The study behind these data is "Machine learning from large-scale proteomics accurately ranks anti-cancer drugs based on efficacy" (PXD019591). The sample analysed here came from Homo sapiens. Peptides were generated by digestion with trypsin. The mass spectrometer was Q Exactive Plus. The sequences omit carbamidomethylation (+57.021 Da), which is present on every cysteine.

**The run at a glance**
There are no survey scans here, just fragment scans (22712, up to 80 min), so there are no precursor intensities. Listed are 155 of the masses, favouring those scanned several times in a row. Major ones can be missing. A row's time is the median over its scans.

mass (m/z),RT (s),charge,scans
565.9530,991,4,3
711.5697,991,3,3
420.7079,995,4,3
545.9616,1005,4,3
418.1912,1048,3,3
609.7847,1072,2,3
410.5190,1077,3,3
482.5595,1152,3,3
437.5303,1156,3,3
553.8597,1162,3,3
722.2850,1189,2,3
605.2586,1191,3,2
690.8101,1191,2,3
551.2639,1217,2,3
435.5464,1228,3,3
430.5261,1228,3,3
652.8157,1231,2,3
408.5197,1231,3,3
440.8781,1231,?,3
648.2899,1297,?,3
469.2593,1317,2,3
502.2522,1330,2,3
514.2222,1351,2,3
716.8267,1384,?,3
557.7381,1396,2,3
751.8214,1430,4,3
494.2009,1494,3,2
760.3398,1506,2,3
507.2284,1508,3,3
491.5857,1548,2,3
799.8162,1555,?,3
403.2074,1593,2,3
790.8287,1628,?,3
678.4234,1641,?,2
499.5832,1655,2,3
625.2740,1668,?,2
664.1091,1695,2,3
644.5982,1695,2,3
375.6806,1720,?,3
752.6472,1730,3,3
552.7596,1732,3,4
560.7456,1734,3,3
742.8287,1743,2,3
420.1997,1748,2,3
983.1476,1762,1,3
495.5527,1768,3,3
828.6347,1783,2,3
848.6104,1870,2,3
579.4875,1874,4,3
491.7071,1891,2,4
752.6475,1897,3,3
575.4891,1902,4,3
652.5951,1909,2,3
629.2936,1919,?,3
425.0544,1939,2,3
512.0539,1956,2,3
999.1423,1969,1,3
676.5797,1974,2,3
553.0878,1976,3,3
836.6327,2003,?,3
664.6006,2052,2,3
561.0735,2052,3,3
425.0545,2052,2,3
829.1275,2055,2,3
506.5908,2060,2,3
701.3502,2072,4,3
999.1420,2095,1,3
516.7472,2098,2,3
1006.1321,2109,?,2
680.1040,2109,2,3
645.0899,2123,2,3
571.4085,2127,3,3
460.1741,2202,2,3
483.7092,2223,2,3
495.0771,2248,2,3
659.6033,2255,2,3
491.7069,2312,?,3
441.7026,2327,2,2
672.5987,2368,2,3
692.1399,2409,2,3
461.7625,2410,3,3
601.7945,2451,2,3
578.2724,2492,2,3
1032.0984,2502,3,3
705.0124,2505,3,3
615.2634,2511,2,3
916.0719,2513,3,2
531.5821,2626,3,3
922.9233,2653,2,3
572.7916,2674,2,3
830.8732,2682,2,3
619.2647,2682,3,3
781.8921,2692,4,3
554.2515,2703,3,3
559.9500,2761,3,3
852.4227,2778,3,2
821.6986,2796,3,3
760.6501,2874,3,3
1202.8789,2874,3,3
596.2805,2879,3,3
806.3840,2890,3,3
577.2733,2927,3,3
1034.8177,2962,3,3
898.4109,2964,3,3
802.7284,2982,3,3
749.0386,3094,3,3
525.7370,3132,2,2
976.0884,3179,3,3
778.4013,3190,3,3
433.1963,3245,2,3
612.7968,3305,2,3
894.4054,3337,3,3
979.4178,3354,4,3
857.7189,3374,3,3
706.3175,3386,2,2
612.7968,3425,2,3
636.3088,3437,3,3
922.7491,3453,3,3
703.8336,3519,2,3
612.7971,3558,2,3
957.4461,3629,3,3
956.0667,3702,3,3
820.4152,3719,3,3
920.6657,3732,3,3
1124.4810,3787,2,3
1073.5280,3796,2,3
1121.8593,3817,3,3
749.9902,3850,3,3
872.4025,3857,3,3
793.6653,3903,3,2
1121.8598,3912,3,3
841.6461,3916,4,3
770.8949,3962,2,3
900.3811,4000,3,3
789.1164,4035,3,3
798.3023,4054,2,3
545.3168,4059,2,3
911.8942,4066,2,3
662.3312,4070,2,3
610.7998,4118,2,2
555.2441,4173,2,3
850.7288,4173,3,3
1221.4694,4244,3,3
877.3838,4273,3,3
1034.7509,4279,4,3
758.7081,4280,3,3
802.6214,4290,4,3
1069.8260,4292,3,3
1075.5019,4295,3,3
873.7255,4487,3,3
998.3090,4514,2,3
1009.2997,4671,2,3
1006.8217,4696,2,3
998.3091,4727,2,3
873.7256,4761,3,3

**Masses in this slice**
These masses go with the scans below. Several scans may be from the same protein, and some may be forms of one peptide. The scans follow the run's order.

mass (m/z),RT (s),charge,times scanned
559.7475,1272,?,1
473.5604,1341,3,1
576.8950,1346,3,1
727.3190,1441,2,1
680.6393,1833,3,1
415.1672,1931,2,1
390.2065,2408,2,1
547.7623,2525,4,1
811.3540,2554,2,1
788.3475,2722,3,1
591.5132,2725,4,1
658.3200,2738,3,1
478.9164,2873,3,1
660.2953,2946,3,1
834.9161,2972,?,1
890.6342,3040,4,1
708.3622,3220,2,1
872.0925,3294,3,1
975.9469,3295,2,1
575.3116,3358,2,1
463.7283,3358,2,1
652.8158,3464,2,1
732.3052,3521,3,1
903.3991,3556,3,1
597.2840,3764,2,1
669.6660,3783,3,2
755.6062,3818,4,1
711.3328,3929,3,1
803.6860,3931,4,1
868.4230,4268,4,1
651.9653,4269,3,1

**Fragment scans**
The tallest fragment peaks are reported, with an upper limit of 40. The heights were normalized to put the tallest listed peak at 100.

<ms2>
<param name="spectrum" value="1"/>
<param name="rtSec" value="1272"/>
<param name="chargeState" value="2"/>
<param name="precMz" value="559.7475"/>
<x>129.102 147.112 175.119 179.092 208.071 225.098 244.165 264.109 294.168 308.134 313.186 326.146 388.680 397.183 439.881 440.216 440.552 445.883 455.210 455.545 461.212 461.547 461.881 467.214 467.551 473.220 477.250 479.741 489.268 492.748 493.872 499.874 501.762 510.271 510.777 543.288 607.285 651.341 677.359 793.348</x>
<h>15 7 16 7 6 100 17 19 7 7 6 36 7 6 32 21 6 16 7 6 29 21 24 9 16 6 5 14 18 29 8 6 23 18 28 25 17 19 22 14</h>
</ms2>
ID: SHTPSPTS(+79.97)PK
Probability: 0.80
Close rivals: SHTPS(+79.97)PTSPK - 0.15
Localization is not certain.
Protein: Adenylyl cyclase-associated protein 2 (CAP2, P40123)
Ion assignments (top candidate):
129.102: y(1)-18
147.112: y(1)
225.098: b(2)
244.165: y(2)
308.134: b(3)-18
313.186: y(3)-98
326.146: b(3)
607.285: b(6)
793.348: y(7)

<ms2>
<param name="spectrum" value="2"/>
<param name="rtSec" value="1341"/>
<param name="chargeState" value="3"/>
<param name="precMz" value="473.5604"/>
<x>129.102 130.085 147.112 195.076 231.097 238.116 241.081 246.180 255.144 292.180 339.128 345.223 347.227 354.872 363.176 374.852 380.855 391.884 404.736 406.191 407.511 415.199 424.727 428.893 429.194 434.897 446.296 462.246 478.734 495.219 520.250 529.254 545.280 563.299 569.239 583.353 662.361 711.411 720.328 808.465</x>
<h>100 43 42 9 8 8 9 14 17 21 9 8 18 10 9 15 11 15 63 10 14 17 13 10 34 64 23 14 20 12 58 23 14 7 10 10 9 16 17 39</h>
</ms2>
ID: EES(+79.97)GKPGAHVTVK
Probability: 0.99
Close rivals: -
Protein: Heterogeneous nuclear ribonucleoproteins A2/B1 (HNRNPA2B1, P22626)
Ion assignments:
129.102: y(1)-18
130.085: y(1)-17
147.112: y(1)
231.097: a(2)
241.081: b(2)-18
246.180: y(2)
292.180: y(5)^2
347.227: y(3)
363.176: int(PGAH)
404.736: y(8)^2
446.296: y(4)
462.246: int(PGAHV)
583.353: y(5)
711.411: y(7)
808.465: y(8)

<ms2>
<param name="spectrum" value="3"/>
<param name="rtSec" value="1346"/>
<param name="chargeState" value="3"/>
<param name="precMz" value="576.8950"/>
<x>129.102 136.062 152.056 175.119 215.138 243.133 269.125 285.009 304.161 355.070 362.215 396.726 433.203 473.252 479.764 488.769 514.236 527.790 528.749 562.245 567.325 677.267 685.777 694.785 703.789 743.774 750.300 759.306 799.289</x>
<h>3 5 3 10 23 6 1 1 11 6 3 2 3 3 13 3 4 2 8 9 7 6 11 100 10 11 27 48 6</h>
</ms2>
ID: LEGGRQDS(+79.97)EDEEER
Probability: 0.99
Close rivals: -
Protein: Polycomb group RING finger protein 6 (PCGF6, Q9BYE7)
Ion assignments:
175.119: y(1)
215.138: a(2)
243.133: b(2)
304.161: y(2)
433.203: y(3)
562.245: y(4)
677.267: y(5)
694.785: y(12)-98^2
743.774: y(12)^2
759.306: y(13)-98^2
799.289: y(13)-18^2

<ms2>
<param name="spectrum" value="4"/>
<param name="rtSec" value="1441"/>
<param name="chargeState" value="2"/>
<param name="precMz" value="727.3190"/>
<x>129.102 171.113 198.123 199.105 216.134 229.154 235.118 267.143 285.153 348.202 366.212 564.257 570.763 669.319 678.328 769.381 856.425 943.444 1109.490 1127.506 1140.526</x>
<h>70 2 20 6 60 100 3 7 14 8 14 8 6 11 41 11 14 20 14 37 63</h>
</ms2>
ID: SKS(+79.97)QSSGSSATHPI
Probability: 0.95
Close rivals: -
Protein: Insulin receptor substrate 2 (IRS2, Q9Y4H2)
Ion assignments:
198.123: b(2)-18
199.105: b(2)-17
216.134: b(2)
229.154: y(2)
235.118: int(HP)
285.153: b(3)-98
348.202: y(3)-18
366.212: y(3)
564.257: b(12)-98^2
570.763: y(12)-98^2
678.328: parent-98^2
769.381: y(8)
943.444: y(10)
1127.506: b(12)-98
1140.526: y(12)-98

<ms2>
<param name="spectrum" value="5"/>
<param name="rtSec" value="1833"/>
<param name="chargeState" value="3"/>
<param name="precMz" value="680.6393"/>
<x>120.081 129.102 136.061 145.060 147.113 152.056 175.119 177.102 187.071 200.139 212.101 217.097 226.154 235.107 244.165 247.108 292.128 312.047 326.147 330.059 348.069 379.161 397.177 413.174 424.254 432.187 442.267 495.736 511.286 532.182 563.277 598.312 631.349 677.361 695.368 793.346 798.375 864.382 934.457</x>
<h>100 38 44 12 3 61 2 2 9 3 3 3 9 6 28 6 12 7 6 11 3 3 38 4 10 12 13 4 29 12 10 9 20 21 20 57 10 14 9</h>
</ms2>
ID: SGFSAKPNNSGEAPSS(+79.97)PTPK
Probability: 0.90
Close rivals: -
Protein: DNA ligase 3 (LIG3, P49916)
Ion assignments:
120.081: imm(F)
129.102: y(1)-18
145.060: b(2)
147.113: y(1)
187.071: int(GE)
200.139: int(AK)
212.101: int(PN)
217.097: int(FS-18)
226.154: y(2)-18
235.107: int(FS)
244.165: y(2)
292.128: b(3)
326.147: int(PNN)
379.161: b(4)
397.177: y(7)^2
413.174: int(PNNS)
424.254: y(4)-18
432.187: b(5)-18
442.267: y(4)
495.736: b(10)^2
511.286: y(5)-98
598.312: y(6)-98
695.368: y(7)-98
793.346: y(7)
864.382: y(8)

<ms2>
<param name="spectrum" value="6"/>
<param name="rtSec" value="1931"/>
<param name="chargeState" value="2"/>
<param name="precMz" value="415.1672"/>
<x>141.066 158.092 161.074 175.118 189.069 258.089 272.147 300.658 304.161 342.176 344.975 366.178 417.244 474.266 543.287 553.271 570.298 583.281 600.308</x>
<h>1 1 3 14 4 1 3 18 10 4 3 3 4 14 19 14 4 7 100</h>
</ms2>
ID: MGS(+79.97)GIER
Probability: 0.99
Close rivals: -
Protein: Heterogeneous nuclear ribonucleoprotein M (HNRNPM, P52272)
Ion assignments:
158.092: y(1)-17
161.074: a(2)
175.118: y(1)
189.069: b(2)
258.089: b(3)-98
272.147: y(5)-98^2
300.658: y(6)-98^2
304.161: y(2)
366.178: parent-98^2
417.244: y(3)
474.266: y(4)
543.287: y(5)-98
600.308: y(6)-98

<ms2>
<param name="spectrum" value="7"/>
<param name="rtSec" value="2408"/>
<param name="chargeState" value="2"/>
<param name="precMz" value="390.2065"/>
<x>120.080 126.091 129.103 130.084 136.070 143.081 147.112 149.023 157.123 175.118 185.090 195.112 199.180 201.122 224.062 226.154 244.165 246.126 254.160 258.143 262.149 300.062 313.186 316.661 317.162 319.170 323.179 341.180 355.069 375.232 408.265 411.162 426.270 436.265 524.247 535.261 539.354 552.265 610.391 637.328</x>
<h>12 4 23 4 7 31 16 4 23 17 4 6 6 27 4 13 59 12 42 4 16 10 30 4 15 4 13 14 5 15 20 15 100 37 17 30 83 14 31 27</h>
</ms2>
ID: AALLS(+79.97)PK
Probability: 0.99
Close rivals: -
Protein: Protein SON (SON, P18583)
Ion assignments:
129.103: y(1)-18
130.084: y(1)-17
143.081: b(2)
147.112: y(1)
226.154: y(2)-18
244.165: y(2)
313.186: y(3)-98
319.170: y(5)^2
411.162: y(3)
426.270: y(4)-98
524.247: y(4)
539.354: y(5)-98
610.391: y(6)-98
637.328: y(5)

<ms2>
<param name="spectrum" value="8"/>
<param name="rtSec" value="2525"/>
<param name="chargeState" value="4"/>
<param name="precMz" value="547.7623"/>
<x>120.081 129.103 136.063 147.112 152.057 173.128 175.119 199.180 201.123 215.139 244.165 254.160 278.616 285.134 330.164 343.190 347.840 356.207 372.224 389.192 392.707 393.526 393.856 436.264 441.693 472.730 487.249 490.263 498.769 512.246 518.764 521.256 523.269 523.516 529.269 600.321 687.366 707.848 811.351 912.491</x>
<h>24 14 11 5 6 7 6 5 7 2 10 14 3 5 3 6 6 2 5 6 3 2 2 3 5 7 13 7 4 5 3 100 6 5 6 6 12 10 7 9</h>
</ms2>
ID: RPS(+79.97)LLSEFHPGSDRPQER
Probability: 0.50
Close rivals: RPSLLS(+79.97)EFHPGSDRPQER - 0.40
Localization is not certain.
Protein: Nuclear receptor corepressor 1 (NCOR1, O75376)
Ion assignments (top candidate):
120.081: imm(F)
173.128: int(LS-28)
175.119: y(1)
201.123: int(LS)
254.160: b(2)
285.134: int(FH)
330.164: int(LSE)
343.190: y(5)^2
347.840: y(9)^3
393.526: y(10)^3
436.264: b(4)-98
472.730: y(8)^2
512.246: y(4)-17
521.256: y(9)^2
523.269: parent-98^4
523.516: parent-98^4+i
529.269: y(4)
912.491: b(8)-98

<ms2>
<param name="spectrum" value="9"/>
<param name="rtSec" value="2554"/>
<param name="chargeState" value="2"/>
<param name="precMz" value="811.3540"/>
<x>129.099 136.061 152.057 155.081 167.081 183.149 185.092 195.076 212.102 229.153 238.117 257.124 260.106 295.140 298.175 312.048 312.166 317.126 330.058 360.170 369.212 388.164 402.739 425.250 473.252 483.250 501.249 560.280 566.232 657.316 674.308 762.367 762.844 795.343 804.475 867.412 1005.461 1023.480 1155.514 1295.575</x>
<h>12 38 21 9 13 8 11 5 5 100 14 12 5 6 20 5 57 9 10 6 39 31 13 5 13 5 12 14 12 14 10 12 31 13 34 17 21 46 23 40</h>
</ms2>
ID: AGAGMITQHSSNAS(+79.97)PI
Probability: 0.98
Close rivals: -
Protein: SAFB-like transcription modulator (SLTM, Q9NWH9)
Ion assignments:
229.153: y(2)
257.124: b(4)
260.106: int(AGM)
298.175: y(3)-98
317.126: int(GAGM)
360.170: a(5)
369.212: y(4)-98
388.164: b(5)
473.252: a(6)
483.250: y(5)-98
501.249: b(6)
657.316: y(7)-98
762.367: parent-98^2
867.412: b(9)
1155.514: b(12)
1295.575: b(14)-98

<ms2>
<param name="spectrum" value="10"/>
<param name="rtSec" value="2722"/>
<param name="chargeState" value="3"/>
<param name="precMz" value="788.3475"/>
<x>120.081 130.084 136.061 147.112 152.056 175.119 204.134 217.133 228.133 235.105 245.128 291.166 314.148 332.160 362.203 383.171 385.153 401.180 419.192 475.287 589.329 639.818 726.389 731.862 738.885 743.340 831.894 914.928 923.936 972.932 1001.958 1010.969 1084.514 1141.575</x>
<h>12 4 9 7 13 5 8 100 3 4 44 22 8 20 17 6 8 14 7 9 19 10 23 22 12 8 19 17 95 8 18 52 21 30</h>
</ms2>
ID: PFSSPSMS(+79.97)PSHGMNIHNLASGK
Probability: 0.95
Close rivals: -
Protein: Ran-binding protein 9 (RANBP9, Q96S59)
Ion assignments:
120.081: imm(F)
130.084: y(1)-17
147.112: y(1)
204.134: y(2)
217.133: a(2)
228.133: int(NI)
235.105: int(FS)
245.128: b(2)
291.166: y(3)
314.148: b(3)-18
332.160: b(3)
362.203: y(4)
401.180: b(4)-18
419.192: b(4)
475.287: y(5)
589.329: y(6)
639.818: y(12)^2
726.389: y(7)
731.862: y(14)^2
831.894: y(16)-98^2
923.936: y(18)-98^2
972.932: y(18)^2
1010.969: y(20)-98^2
1141.575: y(11)

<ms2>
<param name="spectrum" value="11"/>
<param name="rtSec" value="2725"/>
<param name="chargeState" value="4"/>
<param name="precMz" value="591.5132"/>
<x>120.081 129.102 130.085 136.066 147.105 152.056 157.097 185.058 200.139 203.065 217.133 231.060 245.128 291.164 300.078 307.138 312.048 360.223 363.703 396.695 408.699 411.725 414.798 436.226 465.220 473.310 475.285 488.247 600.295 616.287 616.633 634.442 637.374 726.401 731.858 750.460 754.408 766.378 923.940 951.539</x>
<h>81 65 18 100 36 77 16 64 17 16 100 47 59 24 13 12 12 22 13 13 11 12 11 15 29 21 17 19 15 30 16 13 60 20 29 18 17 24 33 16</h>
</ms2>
ID: no reliable match

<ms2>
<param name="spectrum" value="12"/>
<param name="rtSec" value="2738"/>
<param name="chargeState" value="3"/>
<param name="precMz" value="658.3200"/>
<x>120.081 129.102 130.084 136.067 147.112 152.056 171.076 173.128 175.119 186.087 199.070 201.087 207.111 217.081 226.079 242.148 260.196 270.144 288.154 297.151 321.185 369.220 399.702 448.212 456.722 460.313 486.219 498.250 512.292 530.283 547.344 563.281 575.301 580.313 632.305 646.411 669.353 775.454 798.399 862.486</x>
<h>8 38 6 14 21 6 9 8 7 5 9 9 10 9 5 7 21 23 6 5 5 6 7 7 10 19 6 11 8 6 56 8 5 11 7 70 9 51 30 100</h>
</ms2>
ID: S(+79.97)SLKAEAENTSEVSTVLK
Probability: 0.60
Close rivals: SS(+79.97)LKAEAENTSEVSTVLK - 0.40
Localization is not certain.
Protein: Serine/threonine-protein kinase N1 (PKN1, Q16512)
Ion assignments (top candidate):
129.102: y(1)-18
130.084: y(1)-17
147.112: y(1)
199.070: int(SE-18)
201.087: int(AE)
217.081: int(SE)
260.196: y(2)
270.144: b(3)-98
288.154: int(VST)
399.702: b(8)-98^2
456.722: b(9)-98^2
460.313: y(4)
530.283: y(10)-18^2
547.344: y(5)
646.411: y(6)
669.353: b(7)-98
775.454: y(7)
798.399: b(8)-98
862.486: y(8)

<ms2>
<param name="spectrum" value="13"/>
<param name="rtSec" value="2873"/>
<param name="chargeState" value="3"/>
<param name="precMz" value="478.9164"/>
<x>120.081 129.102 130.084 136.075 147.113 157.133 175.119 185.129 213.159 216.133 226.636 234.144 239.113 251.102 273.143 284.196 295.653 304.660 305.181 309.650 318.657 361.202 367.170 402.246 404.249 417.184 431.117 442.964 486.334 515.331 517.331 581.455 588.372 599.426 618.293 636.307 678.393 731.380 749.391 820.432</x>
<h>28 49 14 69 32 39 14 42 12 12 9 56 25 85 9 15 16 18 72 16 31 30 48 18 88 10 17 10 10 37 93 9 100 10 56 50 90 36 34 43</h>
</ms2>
ID: THQLS(+79.97)SLALVASK
Probability: 0.65
Close rivals: THQLSS(+79.97)LALVASK - 0.30
Localization is not certain.
Protein: GEM-interacting protein (GMIP, Q9P107)
Ion assignments (top candidate):
129.102: y(1)-18
130.084: y(1)-17
147.113: y(1)
157.133: int(LA-28)
185.129: int(LA)
213.159: int(LV)
216.133: y(2)-18
234.144: y(2)
239.113: b(2)
284.196: int(ALV)
305.181: y(3)
318.657: b(6)-98^2
367.170: b(3)
404.249: y(4)
517.331: y(5)
588.372: y(6)
636.307: b(6)-98
749.391: b(7)-98
820.432: b(8)-98

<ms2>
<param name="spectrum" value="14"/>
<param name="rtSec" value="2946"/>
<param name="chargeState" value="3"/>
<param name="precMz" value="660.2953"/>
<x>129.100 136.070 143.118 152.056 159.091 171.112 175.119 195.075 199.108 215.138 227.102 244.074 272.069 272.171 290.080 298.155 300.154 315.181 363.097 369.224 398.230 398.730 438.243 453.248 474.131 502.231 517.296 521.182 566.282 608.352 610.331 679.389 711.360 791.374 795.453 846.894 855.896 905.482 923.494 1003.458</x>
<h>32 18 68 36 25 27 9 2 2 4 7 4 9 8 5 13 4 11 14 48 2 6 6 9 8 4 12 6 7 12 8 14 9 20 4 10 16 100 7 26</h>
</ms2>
ID: GLECSDWKPEAGLS(+79.97)PPR
Probability: 0.99
Close rivals: -
Protein: Transcription elongation factor A protein 3 (TCEA3, O75764)
Ion assignments:
143.118: a(2)
159.091: imm(W)
171.112: b(2)
175.119: y(1)
199.108: int(PE-28)
227.102: int(PE)
272.069: int(EC-18)
272.171: y(2)
290.080: int(EC)
300.154: b(3)
315.181: int(WK)
363.097: int(CSD)
369.224: y(3)
438.243: y(4)-98
453.248: y(9)-98^2
502.231: y(9)^2
517.296: y(10)-98^2
566.282: y(10)^2
608.352: y(6)-98
610.331: y(11)-98^2
679.389: y(7)-98
711.360: y(13)-98^2
791.374: y(14)-98^2
855.896: y(15)-98^2
905.482: y(9)-98
1003.458: y(9)

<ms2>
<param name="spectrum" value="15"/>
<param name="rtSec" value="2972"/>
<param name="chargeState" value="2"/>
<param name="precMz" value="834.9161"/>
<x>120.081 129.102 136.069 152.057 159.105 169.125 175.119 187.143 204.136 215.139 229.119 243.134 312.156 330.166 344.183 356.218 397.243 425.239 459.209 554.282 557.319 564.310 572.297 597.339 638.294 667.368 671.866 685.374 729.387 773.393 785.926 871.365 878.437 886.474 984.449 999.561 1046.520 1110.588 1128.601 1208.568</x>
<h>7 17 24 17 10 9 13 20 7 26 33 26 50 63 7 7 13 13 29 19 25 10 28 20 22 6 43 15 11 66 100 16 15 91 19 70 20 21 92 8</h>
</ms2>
ID: IDTIEIITDRQS(+79.97)GK
Probability: 0.98
Close rivals: -
Protein: Heterogeneous nuclear ribonucleoproteins A2/B1 (HNRNPA2B1, P22626)
Ion assignments:
129.102: y(1)-18
187.143: int(TI-28)
204.136: y(2)
215.139: int(TI)
229.119: b(2)
243.134: int(IE)
312.156: b(3)-18
330.166: b(3)
344.183: int(TIE)
356.218: int(IEI)
425.239: b(4)-18
459.209: int(DTIE)
554.282: b(5)-18
557.319: y(5)-98
572.297: b(5)
667.368: b(6)-18
671.866: y(12)-98^2
685.374: b(6)
729.387: y(13)-98^2
773.393: y(7)-98
785.926: parent-98^2
871.365: y(7)
886.474: y(8)-98
984.449: y(8)
999.561: y(9)-98
1128.601: y(10)-98
1208.568: y(10)-18

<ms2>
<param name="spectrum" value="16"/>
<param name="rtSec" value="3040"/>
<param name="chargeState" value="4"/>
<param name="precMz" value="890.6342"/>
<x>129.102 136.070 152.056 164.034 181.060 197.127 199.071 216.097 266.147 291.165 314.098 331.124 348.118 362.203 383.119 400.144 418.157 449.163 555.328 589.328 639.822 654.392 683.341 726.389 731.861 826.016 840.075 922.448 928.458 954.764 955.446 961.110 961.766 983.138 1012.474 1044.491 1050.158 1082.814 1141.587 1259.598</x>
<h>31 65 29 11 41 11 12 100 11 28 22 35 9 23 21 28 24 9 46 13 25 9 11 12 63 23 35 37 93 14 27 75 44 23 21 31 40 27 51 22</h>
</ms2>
ID: SQDSYPVS(+79.97)PRPFSS(+79.97)PSMSPSHGMNIHNLASGK
Probability: 0.25
Close rivals: SQDSYPVS(+79.97)PRPFSSPSMS(+79.97)PSHGMNIHNLASGK - 0.20; SQDSYPVSPRPFSS(+79.97)PSMS(+79.97)PSHGMNIHNLASGK - 0.10; SQDSYPVS(+79.97)PRPFSSPS(+79.97)MSPSHGMNIHNLASGK - 0.10; other - 0.35
Localization is not certain.
Protein: Ran-binding protein 9 (RANBP9, Q96S59), if the peptide is right
Ion assignments (top candidate):
129.102: y(1)-18
199.071: b(2)-17
216.097: b(2)
291.165: y(3)
314.098: b(3)-17
331.124: b(3)
362.203: y(4)
400.144: b(4)-18
418.157: b(4)
589.328: y(6)
639.822: y(12)^2
683.341: y(13)^2
726.389: y(7)
731.861: y(14)^2
1141.587: y(11)
1259.598: y(24)-98^2

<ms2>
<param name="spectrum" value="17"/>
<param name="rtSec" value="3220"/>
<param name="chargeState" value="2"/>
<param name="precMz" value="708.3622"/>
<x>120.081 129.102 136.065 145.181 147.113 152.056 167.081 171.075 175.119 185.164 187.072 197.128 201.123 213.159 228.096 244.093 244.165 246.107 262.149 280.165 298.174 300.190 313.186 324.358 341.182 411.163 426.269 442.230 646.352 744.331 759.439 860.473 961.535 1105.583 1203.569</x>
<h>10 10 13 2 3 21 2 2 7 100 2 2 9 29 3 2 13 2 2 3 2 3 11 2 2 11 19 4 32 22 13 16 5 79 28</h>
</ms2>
ID: VISGTTLGYLS(+79.97)PK
Probability: 0.99
Close rivals: -
Protein: Double-stranded RNA-binding protein Staufen homolog 2 (STAU2, Q9NUL3)
Ion assignments:
129.102: y(1)-18
147.113: y(1)
185.164: a(2)
201.123: int(IS)
213.159: b(2)
228.096: int(SGT-18)
244.165: y(2)
246.107: int(SGT)
300.190: b(3)
313.186: y(3)-98
411.163: y(3)
426.269: y(4)-98
646.352: y(6)-98
744.331: y(6)
759.439: y(7)-98
961.535: y(9)-98
1105.583: y(11)-98
1203.569: y(11)

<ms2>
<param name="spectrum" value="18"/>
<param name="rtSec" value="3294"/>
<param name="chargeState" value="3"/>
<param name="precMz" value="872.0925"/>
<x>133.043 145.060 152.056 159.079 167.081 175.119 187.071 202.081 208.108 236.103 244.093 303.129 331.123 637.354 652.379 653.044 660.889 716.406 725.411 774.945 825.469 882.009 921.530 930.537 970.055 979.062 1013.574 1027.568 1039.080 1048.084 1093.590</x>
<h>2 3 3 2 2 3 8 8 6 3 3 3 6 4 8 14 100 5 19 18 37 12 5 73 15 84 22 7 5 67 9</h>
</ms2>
ID: SGGECS(+79.97)PPLTVEPPVRPLSATLNR
Probability: 0.99
Close rivals: -
Protein: Transport and Golgi organization protein 1 homolog (MIA3, Q5JRA6)
Ion assignments:
133.043: imm(C(cam))
145.060: b(2)
175.119: y(1)
187.071: int(GE)
202.081: b(3)
244.093: int(GGE)
303.129: a(4)
331.123: b(4)
637.354: int(PPLTVE)
652.379: y(12)-17^2
660.889: y(12)^2
716.406: y(13)-18^2
725.411: y(13)^2
774.945: y(14)^2
825.469: y(15)^2
882.009: y(16)^2
921.530: y(17)-18^2
930.537: y(17)^2
970.055: y(18)-18^2
979.062: y(18)^2
1013.574: y(19)-98^2
1093.590: y(20)-98^2

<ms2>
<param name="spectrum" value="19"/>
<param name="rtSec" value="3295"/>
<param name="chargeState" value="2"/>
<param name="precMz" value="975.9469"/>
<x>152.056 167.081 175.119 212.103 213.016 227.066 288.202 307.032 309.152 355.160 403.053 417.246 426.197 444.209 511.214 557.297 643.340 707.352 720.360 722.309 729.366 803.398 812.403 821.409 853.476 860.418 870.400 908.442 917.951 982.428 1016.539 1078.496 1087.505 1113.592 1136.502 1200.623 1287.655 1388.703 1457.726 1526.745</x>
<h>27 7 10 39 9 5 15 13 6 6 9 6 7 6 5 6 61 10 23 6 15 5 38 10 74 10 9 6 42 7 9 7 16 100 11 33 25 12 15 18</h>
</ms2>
ID: PNPSS(+79.97)TSSPYPLPEEIR
Probability: 0.90
Close rivals: -
Protein: Src kinase-associated phosphoprotein 2 (SKAP2, O75563)
Ion assignments:
175.119: y(1)
212.103: b(2)
288.202: y(2)
309.152: b(3)
417.246: y(3)
557.297: y(9)^2
643.340: y(5)
729.366: y(13)-98^2
821.409: y(15)-98^2
853.476: y(7)
870.400: y(15)^2
1016.539: y(8)
1113.592: y(9)
1200.623: y(10)
1287.655: y(11)
1388.703: y(12)
1457.726: y(13)-98

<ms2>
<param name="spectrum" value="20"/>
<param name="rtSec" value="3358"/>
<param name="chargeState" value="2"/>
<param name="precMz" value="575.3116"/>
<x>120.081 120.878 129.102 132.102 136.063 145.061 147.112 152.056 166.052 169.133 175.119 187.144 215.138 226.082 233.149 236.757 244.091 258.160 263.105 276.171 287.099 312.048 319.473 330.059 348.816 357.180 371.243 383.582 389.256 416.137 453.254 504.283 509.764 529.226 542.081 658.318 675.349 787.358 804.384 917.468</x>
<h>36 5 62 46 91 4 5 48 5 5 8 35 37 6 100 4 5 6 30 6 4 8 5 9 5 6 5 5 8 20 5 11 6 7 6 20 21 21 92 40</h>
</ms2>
ID: KFLDGNELTL
Probability: 0.99
Close rivals: -
Protein: Chloride intracellular channel protein 1 (CLIC1, O00299)
Ion assignments:
120.081: imm(F)
132.102: y(1)
215.138: y(2)-18
226.082: int(NE-18)
233.149: y(2)
244.091: int(NE)
258.160: b(2)-18
276.171: b(2)
287.099: int(DGN)
357.180: int(NEL)
371.243: b(3)-18
389.256: b(3)
504.283: b(4)
509.764: b(9)^2
658.318: b(6)-17
675.349: b(6)
787.358: b(7)-17
804.384: b(7)
917.468: b(8)

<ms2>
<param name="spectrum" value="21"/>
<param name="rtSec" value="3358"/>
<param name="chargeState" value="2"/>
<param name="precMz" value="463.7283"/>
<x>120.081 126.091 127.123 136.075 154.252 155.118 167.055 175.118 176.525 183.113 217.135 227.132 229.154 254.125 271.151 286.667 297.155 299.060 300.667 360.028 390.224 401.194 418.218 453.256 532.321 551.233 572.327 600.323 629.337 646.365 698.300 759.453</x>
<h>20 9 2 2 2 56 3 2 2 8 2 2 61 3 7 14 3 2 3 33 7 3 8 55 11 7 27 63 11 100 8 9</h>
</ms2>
ID: S(+79.97)INRFPL
Probability: 0.99
Close rivals: -
Protein: XIAP-associated factor 1 (XAF1, Q6GPH4)
Ion assignments:
120.081: imm(F)
183.113: b(2)-98
227.132: b(4)-98^2
229.154: y(2)
271.151: int(NR)
297.155: b(3)-98
300.667: b(5)-98^2
418.218: int(NRF)
453.256: b(4)-98
532.321: y(4)
551.233: b(4)
600.323: b(5)-98
629.337: y(5)-17
646.365: y(5)
698.300: b(5)
759.453: y(6)

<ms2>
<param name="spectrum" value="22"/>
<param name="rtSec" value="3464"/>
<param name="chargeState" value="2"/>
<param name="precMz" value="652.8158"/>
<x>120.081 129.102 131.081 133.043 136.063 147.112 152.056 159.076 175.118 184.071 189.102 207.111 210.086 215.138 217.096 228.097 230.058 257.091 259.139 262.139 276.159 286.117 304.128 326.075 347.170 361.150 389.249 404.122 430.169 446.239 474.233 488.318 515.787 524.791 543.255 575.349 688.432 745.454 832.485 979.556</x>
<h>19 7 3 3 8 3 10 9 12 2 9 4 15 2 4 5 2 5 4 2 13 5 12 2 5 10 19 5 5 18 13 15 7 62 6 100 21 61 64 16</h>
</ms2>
ID: ASS(+79.97)FSGISVLTR
Probability: 0.98
Close rivals: -
Protein: R3H domain-containing protein 1 (R3HDM1, Q15032)
Ion assignments:
120.081: imm(F)
131.081: a(2)
159.076: b(2)
175.118: y(1)
215.138: int(LT)
228.097: b(3)-98
259.139: y(2)-17
326.075: b(3)
389.249: y(3)
488.318: y(4)
524.791: y(10)-98^2
575.349: y(5)
688.432: y(6)
745.454: y(7)
832.485: y(8)
979.556: y(9)

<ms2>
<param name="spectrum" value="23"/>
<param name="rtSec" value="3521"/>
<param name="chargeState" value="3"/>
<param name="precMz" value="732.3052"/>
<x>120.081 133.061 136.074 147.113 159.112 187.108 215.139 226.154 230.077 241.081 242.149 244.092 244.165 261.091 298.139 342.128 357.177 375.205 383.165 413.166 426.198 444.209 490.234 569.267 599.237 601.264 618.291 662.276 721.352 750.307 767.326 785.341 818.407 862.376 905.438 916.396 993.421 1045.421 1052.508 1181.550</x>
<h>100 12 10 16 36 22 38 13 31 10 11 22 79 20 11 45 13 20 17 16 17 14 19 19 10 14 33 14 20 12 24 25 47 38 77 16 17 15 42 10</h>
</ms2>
ID: SVAS(+79.97)NQSEMEFSSLQDMPK
Probability: 0.80
Close rivals: SVASNQS(+79.97)EMEFSSLQDMPK - 0.10; S(+79.97)VASNQSEMEFSSLQDMPK - 0.05
Localization is not certain.
Protein: Cell cycle and apoptosis regulator protein 2 (CCAR2, Q8N163)
Ion assignments (top candidate):
120.081: imm(F)
147.113: y(1)
159.112: a(2)
187.108: b(2)
226.154: y(2)-18
242.149: int(LQ)
244.092: int(QD)
244.165: y(2)
261.091: int(EM)
357.177: int(LQD)
375.205: y(3)
444.209: int(SLQD)
490.234: y(4)
569.267: b(6)-98
601.264: y(5)-17
618.291: y(5)
785.341: b(8)-98
818.407: y(7)
905.438: y(8)
1045.421: b(10)-98
1052.508: y(9)
1181.550: y(10)

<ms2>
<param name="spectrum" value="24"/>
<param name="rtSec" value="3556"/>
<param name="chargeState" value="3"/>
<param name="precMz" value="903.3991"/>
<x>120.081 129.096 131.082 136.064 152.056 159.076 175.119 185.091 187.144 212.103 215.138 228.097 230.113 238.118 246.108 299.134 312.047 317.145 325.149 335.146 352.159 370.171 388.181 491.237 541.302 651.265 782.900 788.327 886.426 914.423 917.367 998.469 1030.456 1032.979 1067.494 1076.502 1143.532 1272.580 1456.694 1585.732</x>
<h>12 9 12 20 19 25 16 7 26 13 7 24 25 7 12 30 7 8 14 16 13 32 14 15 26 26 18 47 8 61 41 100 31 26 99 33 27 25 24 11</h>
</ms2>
ID: SASAAASS(+79.97)PAGGGAEALELLEHCGVCR
Probability: 0.98
Close rivals: -
Protein: Transcription intermediary factor 1-beta (TRIM28, Q13263)
Ion assignments:
131.082: a(2)
159.076: b(2)
175.119: y(1)
212.103: int(ASA-18)
228.097: b(3)-18
230.113: int(ASA)
246.108: b(3)
299.134: b(4)-18
317.145: b(4)
335.146: y(2)
370.171: b(5)-18
388.181: b(5)
491.237: y(4)
651.265: y(5)
788.327: y(6)
914.423: y(17)^2
917.367: y(7)
998.469: y(19)^2
1030.456: y(8)
1032.979: y(20)-98^2
1076.502: y(21)-98^2
1143.532: y(9)
1272.580: y(10)
1456.694: y(12)
1585.732: y(13)

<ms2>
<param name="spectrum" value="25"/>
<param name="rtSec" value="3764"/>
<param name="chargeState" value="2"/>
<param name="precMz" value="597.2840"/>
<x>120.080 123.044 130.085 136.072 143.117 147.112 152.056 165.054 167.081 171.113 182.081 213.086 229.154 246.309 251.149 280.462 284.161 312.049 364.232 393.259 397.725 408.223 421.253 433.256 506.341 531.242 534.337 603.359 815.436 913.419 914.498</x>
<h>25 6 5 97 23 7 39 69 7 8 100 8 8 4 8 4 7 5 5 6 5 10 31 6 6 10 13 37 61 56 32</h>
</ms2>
ID: GILHLS(+79.97)PDVY
Probability: 0.99
Close rivals: -
Protein: Double-stranded RNA-binding protein Staufen homolog 2 (STAU2, Q9NUL3)
Ion assignments:
143.117: a(2)
171.113: b(2)
182.081: y(1)
213.086: int(PD)
251.149: int(LH)
364.232: int(ILH)
393.259: a(4)
408.223: b(8)-98^2
421.253: b(4)
506.341: a(5)
534.337: b(5)
603.359: b(6)-98
815.436: b(8)-98
913.419: b(8)
914.498: b(9)-98

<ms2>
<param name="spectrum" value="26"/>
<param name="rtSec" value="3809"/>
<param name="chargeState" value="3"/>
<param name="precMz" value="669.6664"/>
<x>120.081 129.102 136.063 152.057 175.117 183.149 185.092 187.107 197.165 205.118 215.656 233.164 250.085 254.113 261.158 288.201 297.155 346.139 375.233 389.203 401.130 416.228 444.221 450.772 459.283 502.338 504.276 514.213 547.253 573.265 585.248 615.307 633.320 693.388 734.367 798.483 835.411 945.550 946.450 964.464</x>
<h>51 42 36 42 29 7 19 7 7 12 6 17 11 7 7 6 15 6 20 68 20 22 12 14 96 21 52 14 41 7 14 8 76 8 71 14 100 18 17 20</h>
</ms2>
ID: KLFIGGLS(+79.97)FETTEESLR
Probability: 0.99
Close rivals: -
Protein: Heterogeneous nuclear ribonucleoproteins A2/B1 (HNRNPA2B1, P22626)
Ion assignments:
120.081: imm(F)
175.117: y(1)
233.164: int(LF-28)
261.158: int(LF)
288.201: y(2)
375.233: y(3)
502.338: b(4)
504.276: y(4)
547.253: y(9)-18^2
615.307: y(5)-18
633.320: y(5)
734.367: y(6)
798.483: b(8)-98
835.411: y(7)
945.550: b(9)-98
946.450: y(8)-18
964.464: y(8)

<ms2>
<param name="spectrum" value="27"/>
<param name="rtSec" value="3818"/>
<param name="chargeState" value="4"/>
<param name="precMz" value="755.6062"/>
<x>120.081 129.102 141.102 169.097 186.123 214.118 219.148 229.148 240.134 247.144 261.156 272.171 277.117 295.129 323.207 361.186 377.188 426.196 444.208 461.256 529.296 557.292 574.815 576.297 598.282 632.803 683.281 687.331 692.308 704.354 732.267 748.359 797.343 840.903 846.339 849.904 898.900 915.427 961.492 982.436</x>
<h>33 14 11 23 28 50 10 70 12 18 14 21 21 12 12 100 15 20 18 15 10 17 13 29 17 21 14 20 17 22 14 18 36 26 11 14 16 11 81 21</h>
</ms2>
ID: TGSSS(+79.97)PPGGPPKPGSQLDSMLGSLQSDLNK
Probability: 0.30
Close rivals: TGSS(+79.97)SPPGGPPKPGSQLDSMLGSLQSDLNK - 0.10; TGS(+79.97)SSPPGGPPKPGSQLDSMLGSLQSDLNK - 0.05; TGSSSPPGGPPKPGSQLDS(+79.97)MLGSLQSDLNK - 0.05; other - 0.50
Localization is not certain.
Protein: Paxillin (PXN, P49023), if the peptide is right
Ion assignments (top candidate):
129.102: y(1)-18
261.156: y(2)
576.297: y(5)
687.331: y(6)-17
704.354: y(6)
898.900: b(19)-18^2
961.492: y(9)

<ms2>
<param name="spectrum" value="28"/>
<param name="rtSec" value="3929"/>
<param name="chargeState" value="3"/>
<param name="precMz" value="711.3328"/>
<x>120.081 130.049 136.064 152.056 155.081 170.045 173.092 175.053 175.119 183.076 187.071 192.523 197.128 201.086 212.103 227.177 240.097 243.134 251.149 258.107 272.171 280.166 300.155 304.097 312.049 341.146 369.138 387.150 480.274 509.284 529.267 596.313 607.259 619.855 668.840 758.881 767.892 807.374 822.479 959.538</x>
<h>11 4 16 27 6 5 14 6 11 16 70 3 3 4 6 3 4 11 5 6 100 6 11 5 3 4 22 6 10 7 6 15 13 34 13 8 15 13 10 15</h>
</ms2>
ID: EAGELPTS(+79.97)PLHLLSPGT(+79.97)PR
Probability: 0.98
Close rivals: -
Protein: Lethal(3)malignant brain tumor-like protein 2 (L3MBTL2, Q969R5)
Ion assignments:
155.081: int(PG)
173.092: a(2)
175.119: y(1)
183.076: b(2)-18
187.071: int(GE)
201.086: b(2)
227.177: int(LL)
240.097: b(3)-18
243.134: int(EL)
251.149: int(LH)
258.107: b(3)
272.171: y(2)
300.155: int(GEL)
369.138: b(4)-18
387.150: b(4)
480.274: y(9)-98^2
509.284: y(5)-98
529.267: y(9)^2
596.313: y(6)-98
607.259: y(5)
668.840: y(12)-98^2
767.892: y(14)-98^2
807.374: y(7)
822.479: y(8)-98
959.538: y(9)-98

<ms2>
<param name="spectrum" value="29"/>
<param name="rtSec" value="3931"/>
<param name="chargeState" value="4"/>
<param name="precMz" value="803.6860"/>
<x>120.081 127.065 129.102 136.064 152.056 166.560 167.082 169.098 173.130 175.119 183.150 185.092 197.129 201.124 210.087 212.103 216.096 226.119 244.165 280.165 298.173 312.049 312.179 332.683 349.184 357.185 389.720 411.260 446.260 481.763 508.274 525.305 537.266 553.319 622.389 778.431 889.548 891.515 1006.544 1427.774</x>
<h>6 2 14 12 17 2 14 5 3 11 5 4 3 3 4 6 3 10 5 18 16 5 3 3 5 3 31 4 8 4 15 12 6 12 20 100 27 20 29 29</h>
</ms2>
ID: PSLLNPTGSILVSS(+79.97)PLKPNPLDLPQLQHR
Probability: 0.40
Close rivals: PSLLNPTGS(+79.97)ILVSSPLKPNPLDLPQLQHR - 0.25; PSLLNPTGSILVS(+79.97)SPLKPNPLDLPQLQHR - 0.15; PSLLNPT(+79.97)GSILVSSPLKPNPLDLPQLQHR - 0.15
Localization is not certain.
Protein: Nuclear receptor corepressor 1 (NCOR1, O75376)
Ion assignments (top candidate):
167.082: b(2)-18
173.130: int(SL-28)
175.119: y(1)
185.092: b(2)
201.124: int(SL)
212.103: int(NP)
226.119: int(PQ)
280.165: b(3)-18
298.173: b(3)
312.179: y(2)
332.683: y(5)-17^2
389.720: y(6)^2
411.260: b(4)
446.260: y(7)^2
508.274: b(5)-17
525.305: b(5)
537.266: int(PNPLD)
553.319: y(4)
778.431: y(6)
891.515: y(7)
1006.544: y(8)
1427.774: y(12)

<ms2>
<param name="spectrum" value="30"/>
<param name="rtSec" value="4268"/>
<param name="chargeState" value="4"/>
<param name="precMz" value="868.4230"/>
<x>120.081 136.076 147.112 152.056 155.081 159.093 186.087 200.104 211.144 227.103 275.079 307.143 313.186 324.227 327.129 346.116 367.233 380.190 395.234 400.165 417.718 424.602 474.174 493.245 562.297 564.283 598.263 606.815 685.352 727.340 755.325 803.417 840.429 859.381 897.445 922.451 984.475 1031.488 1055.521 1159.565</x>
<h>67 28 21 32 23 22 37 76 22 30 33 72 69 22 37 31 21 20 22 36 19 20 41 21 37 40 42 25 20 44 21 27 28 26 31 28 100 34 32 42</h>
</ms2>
ID: M(+15.99)HLAEPGPQS(+79.97)LPLLLGPEPNDLASGLYASVCK
Probability: 0.90
Close rivals: -
Protein: Docking protein 3 (DOK3, Q7L591)
Ion assignments:
136.076: imm(Y)
147.112: y(1)
307.143: y(2)
324.227: int(LPL)
327.129: int(PND)
380.190: int(PGPQ)
493.245: y(4)
564.283: y(5)
598.263: b(5)
685.352: b(13)-98^2
727.340: y(6)
840.429: y(7)
897.445: y(8)
984.475: y(9)
1055.521: y(10)
1159.565: b(11)-98

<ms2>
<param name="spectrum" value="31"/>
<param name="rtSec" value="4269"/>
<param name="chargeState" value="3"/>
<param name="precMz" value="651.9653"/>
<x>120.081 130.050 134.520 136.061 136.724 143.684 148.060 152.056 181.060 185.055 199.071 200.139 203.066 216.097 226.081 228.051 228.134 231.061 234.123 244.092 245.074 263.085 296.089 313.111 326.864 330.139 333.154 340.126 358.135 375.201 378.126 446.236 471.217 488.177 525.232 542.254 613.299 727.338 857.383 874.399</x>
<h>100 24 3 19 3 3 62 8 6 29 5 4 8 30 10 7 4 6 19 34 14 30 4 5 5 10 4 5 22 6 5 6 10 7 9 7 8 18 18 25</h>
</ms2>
ID: NENLAANFLLSQNFDDE
Probability: 0.99
Close rivals: -
Protein: UV excision repair protein RAD23 homolog A (RAD23A, P54725)
Ion assignments:
120.081: imm(F)
130.050: y(1)-18
148.060: y(1)
200.139: int(NL-28)
203.066: int(DD-28)
216.097: a(2)
226.081: b(2)-18
228.134: int(NL)
231.061: int(DD)
244.092: b(2)
245.074: y(2)-18
263.085: y(2)
330.139: a(3)
333.154: int(ANF)
340.126: b(3)-18
358.135: b(3)
375.201: int(NFL)
378.126: int(FDD)
446.236: int(ANFL)
471.217: b(4)
525.232: b(5)-17
542.254: b(5)
613.299: b(6)
727.338: b(7)
857.383: b(8)-17
874.399: b(8)

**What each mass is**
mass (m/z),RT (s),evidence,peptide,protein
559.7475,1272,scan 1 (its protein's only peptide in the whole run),SHTPSPTS(+79.97)PK (site uncertain),CAP2 (rests on one peptide)
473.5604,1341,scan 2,EES(+79.97)GKPGAHVTVK,HNRNPA2B1
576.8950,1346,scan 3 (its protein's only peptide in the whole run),LEGGRQDS(+79.97)EDEEER,PCGF6 (rests on one peptide)
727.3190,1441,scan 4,SKS(+79.97)QSSGSSATHPI,IRS2
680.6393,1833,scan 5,SGFSAKPNNSGEAPSS(+79.97)PTPK,LIG3
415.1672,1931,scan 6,MGS(+79.97)GIER,HNRNPM
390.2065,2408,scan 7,AALLS(+79.97)PK,SON
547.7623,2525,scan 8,RPS(+79.97)LLSEFHPGSDRPQER (site uncertain),NCOR1
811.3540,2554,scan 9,AGAGMITQHSSNAS(+79.97)PI,SLTM
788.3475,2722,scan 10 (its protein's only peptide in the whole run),PFSSPSMS(+79.97)PSHGMNIHNLASGK,RANBP9 (rests on one peptide)
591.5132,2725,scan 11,unknown,-
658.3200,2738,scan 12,S(+79.97)SLKAEAENTSEVSTVLK (site uncertain),PKN1
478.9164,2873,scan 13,THQLS(+79.97)SLALVASK (site uncertain),GMIP
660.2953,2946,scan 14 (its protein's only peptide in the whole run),GLECSDWKPEAGLS(+79.97)PPR,TCEA3 (rests on one peptide)
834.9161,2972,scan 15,IDTIEIITDRQS(+79.97)GK,HNRNPA2B1
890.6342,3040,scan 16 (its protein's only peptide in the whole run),SQDSYPVS(+79.97)PRPFSS(+79.97)PSMSPSHGMNIHNLASGK (only a guess),"RANBP9, if the peptide is right (rests on one peptide)"
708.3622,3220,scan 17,VISGTTLGYLS(+79.97)PK,STAU2
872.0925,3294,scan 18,SGGECS(+79.97)PPLTVEPPVRPLSATLNR,MIA3
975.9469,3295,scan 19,PNPSS(+79.97)TSSPYPLPEEIR,SKAP2
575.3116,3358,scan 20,KFLDGNELTL,CLIC1
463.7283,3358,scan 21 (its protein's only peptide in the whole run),S(+79.97)INRFPL,XAF1 (rests on one peptide)
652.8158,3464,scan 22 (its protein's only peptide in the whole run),ASS(+79.97)FSGISVLTR,R3HDM1 (rests on one peptide)
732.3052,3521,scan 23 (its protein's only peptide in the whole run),SVAS(+79.97)NQSEMEFSSLQDMPK (site uncertain),CCAR2 (rests on one peptide)
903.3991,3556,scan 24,SASAAASS(+79.97)PAGGGAEALELLEHCGVCR,TRIM28
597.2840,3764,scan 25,GILHLS(+79.97)PDVY,STAU2
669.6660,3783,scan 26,KLFIGGLS(+79.97)FETTEESLR,HNRNPA2B1
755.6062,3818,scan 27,TGSSS(+79.97)PPGGPPKPGSQLDSMLGSLQSDLNK (only a guess),"PXN, if the peptide is right"
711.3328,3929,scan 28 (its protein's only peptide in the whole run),EAGELPTS(+79.97)PLHLLSPGT(+79.97)PR,L3MBTL2 (rests on one peptide)
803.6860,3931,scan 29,PSLLNPTGSILVSS(+79.97)PLKPNPLDLPQLQHR (site uncertain),NCOR1
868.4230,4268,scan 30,M(+15.99)HLAEPGPQS(+79.97)LPLLLGPEPNDLASGLYASVCK,DOK3
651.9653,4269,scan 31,NENLAANFLLSQNFDDE,RAD23A

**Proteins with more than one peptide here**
- Scans 2, 15 and 26: 3 peptides of Heterogeneous nuclear ribonucleoproteins A2/B1 (HNRNPA2B1, P22626). These scans cover residues 22-38, 100-112 and 138-151 of its 353 residues.
- Scans 8 and 29: 2 peptides of Nuclear receptor corepressor 1 (NCOR1, O75376). These scans cover residues 68-85 and 905-933 of its 2440 residues.
- Scans 17 and 25: 2 peptides of Double-stranded RNA-binding protein Staufen homolog 2 (STAU2, Q9NUL3). These scans cover residues 411-420 and 430-442 of its 570 residues.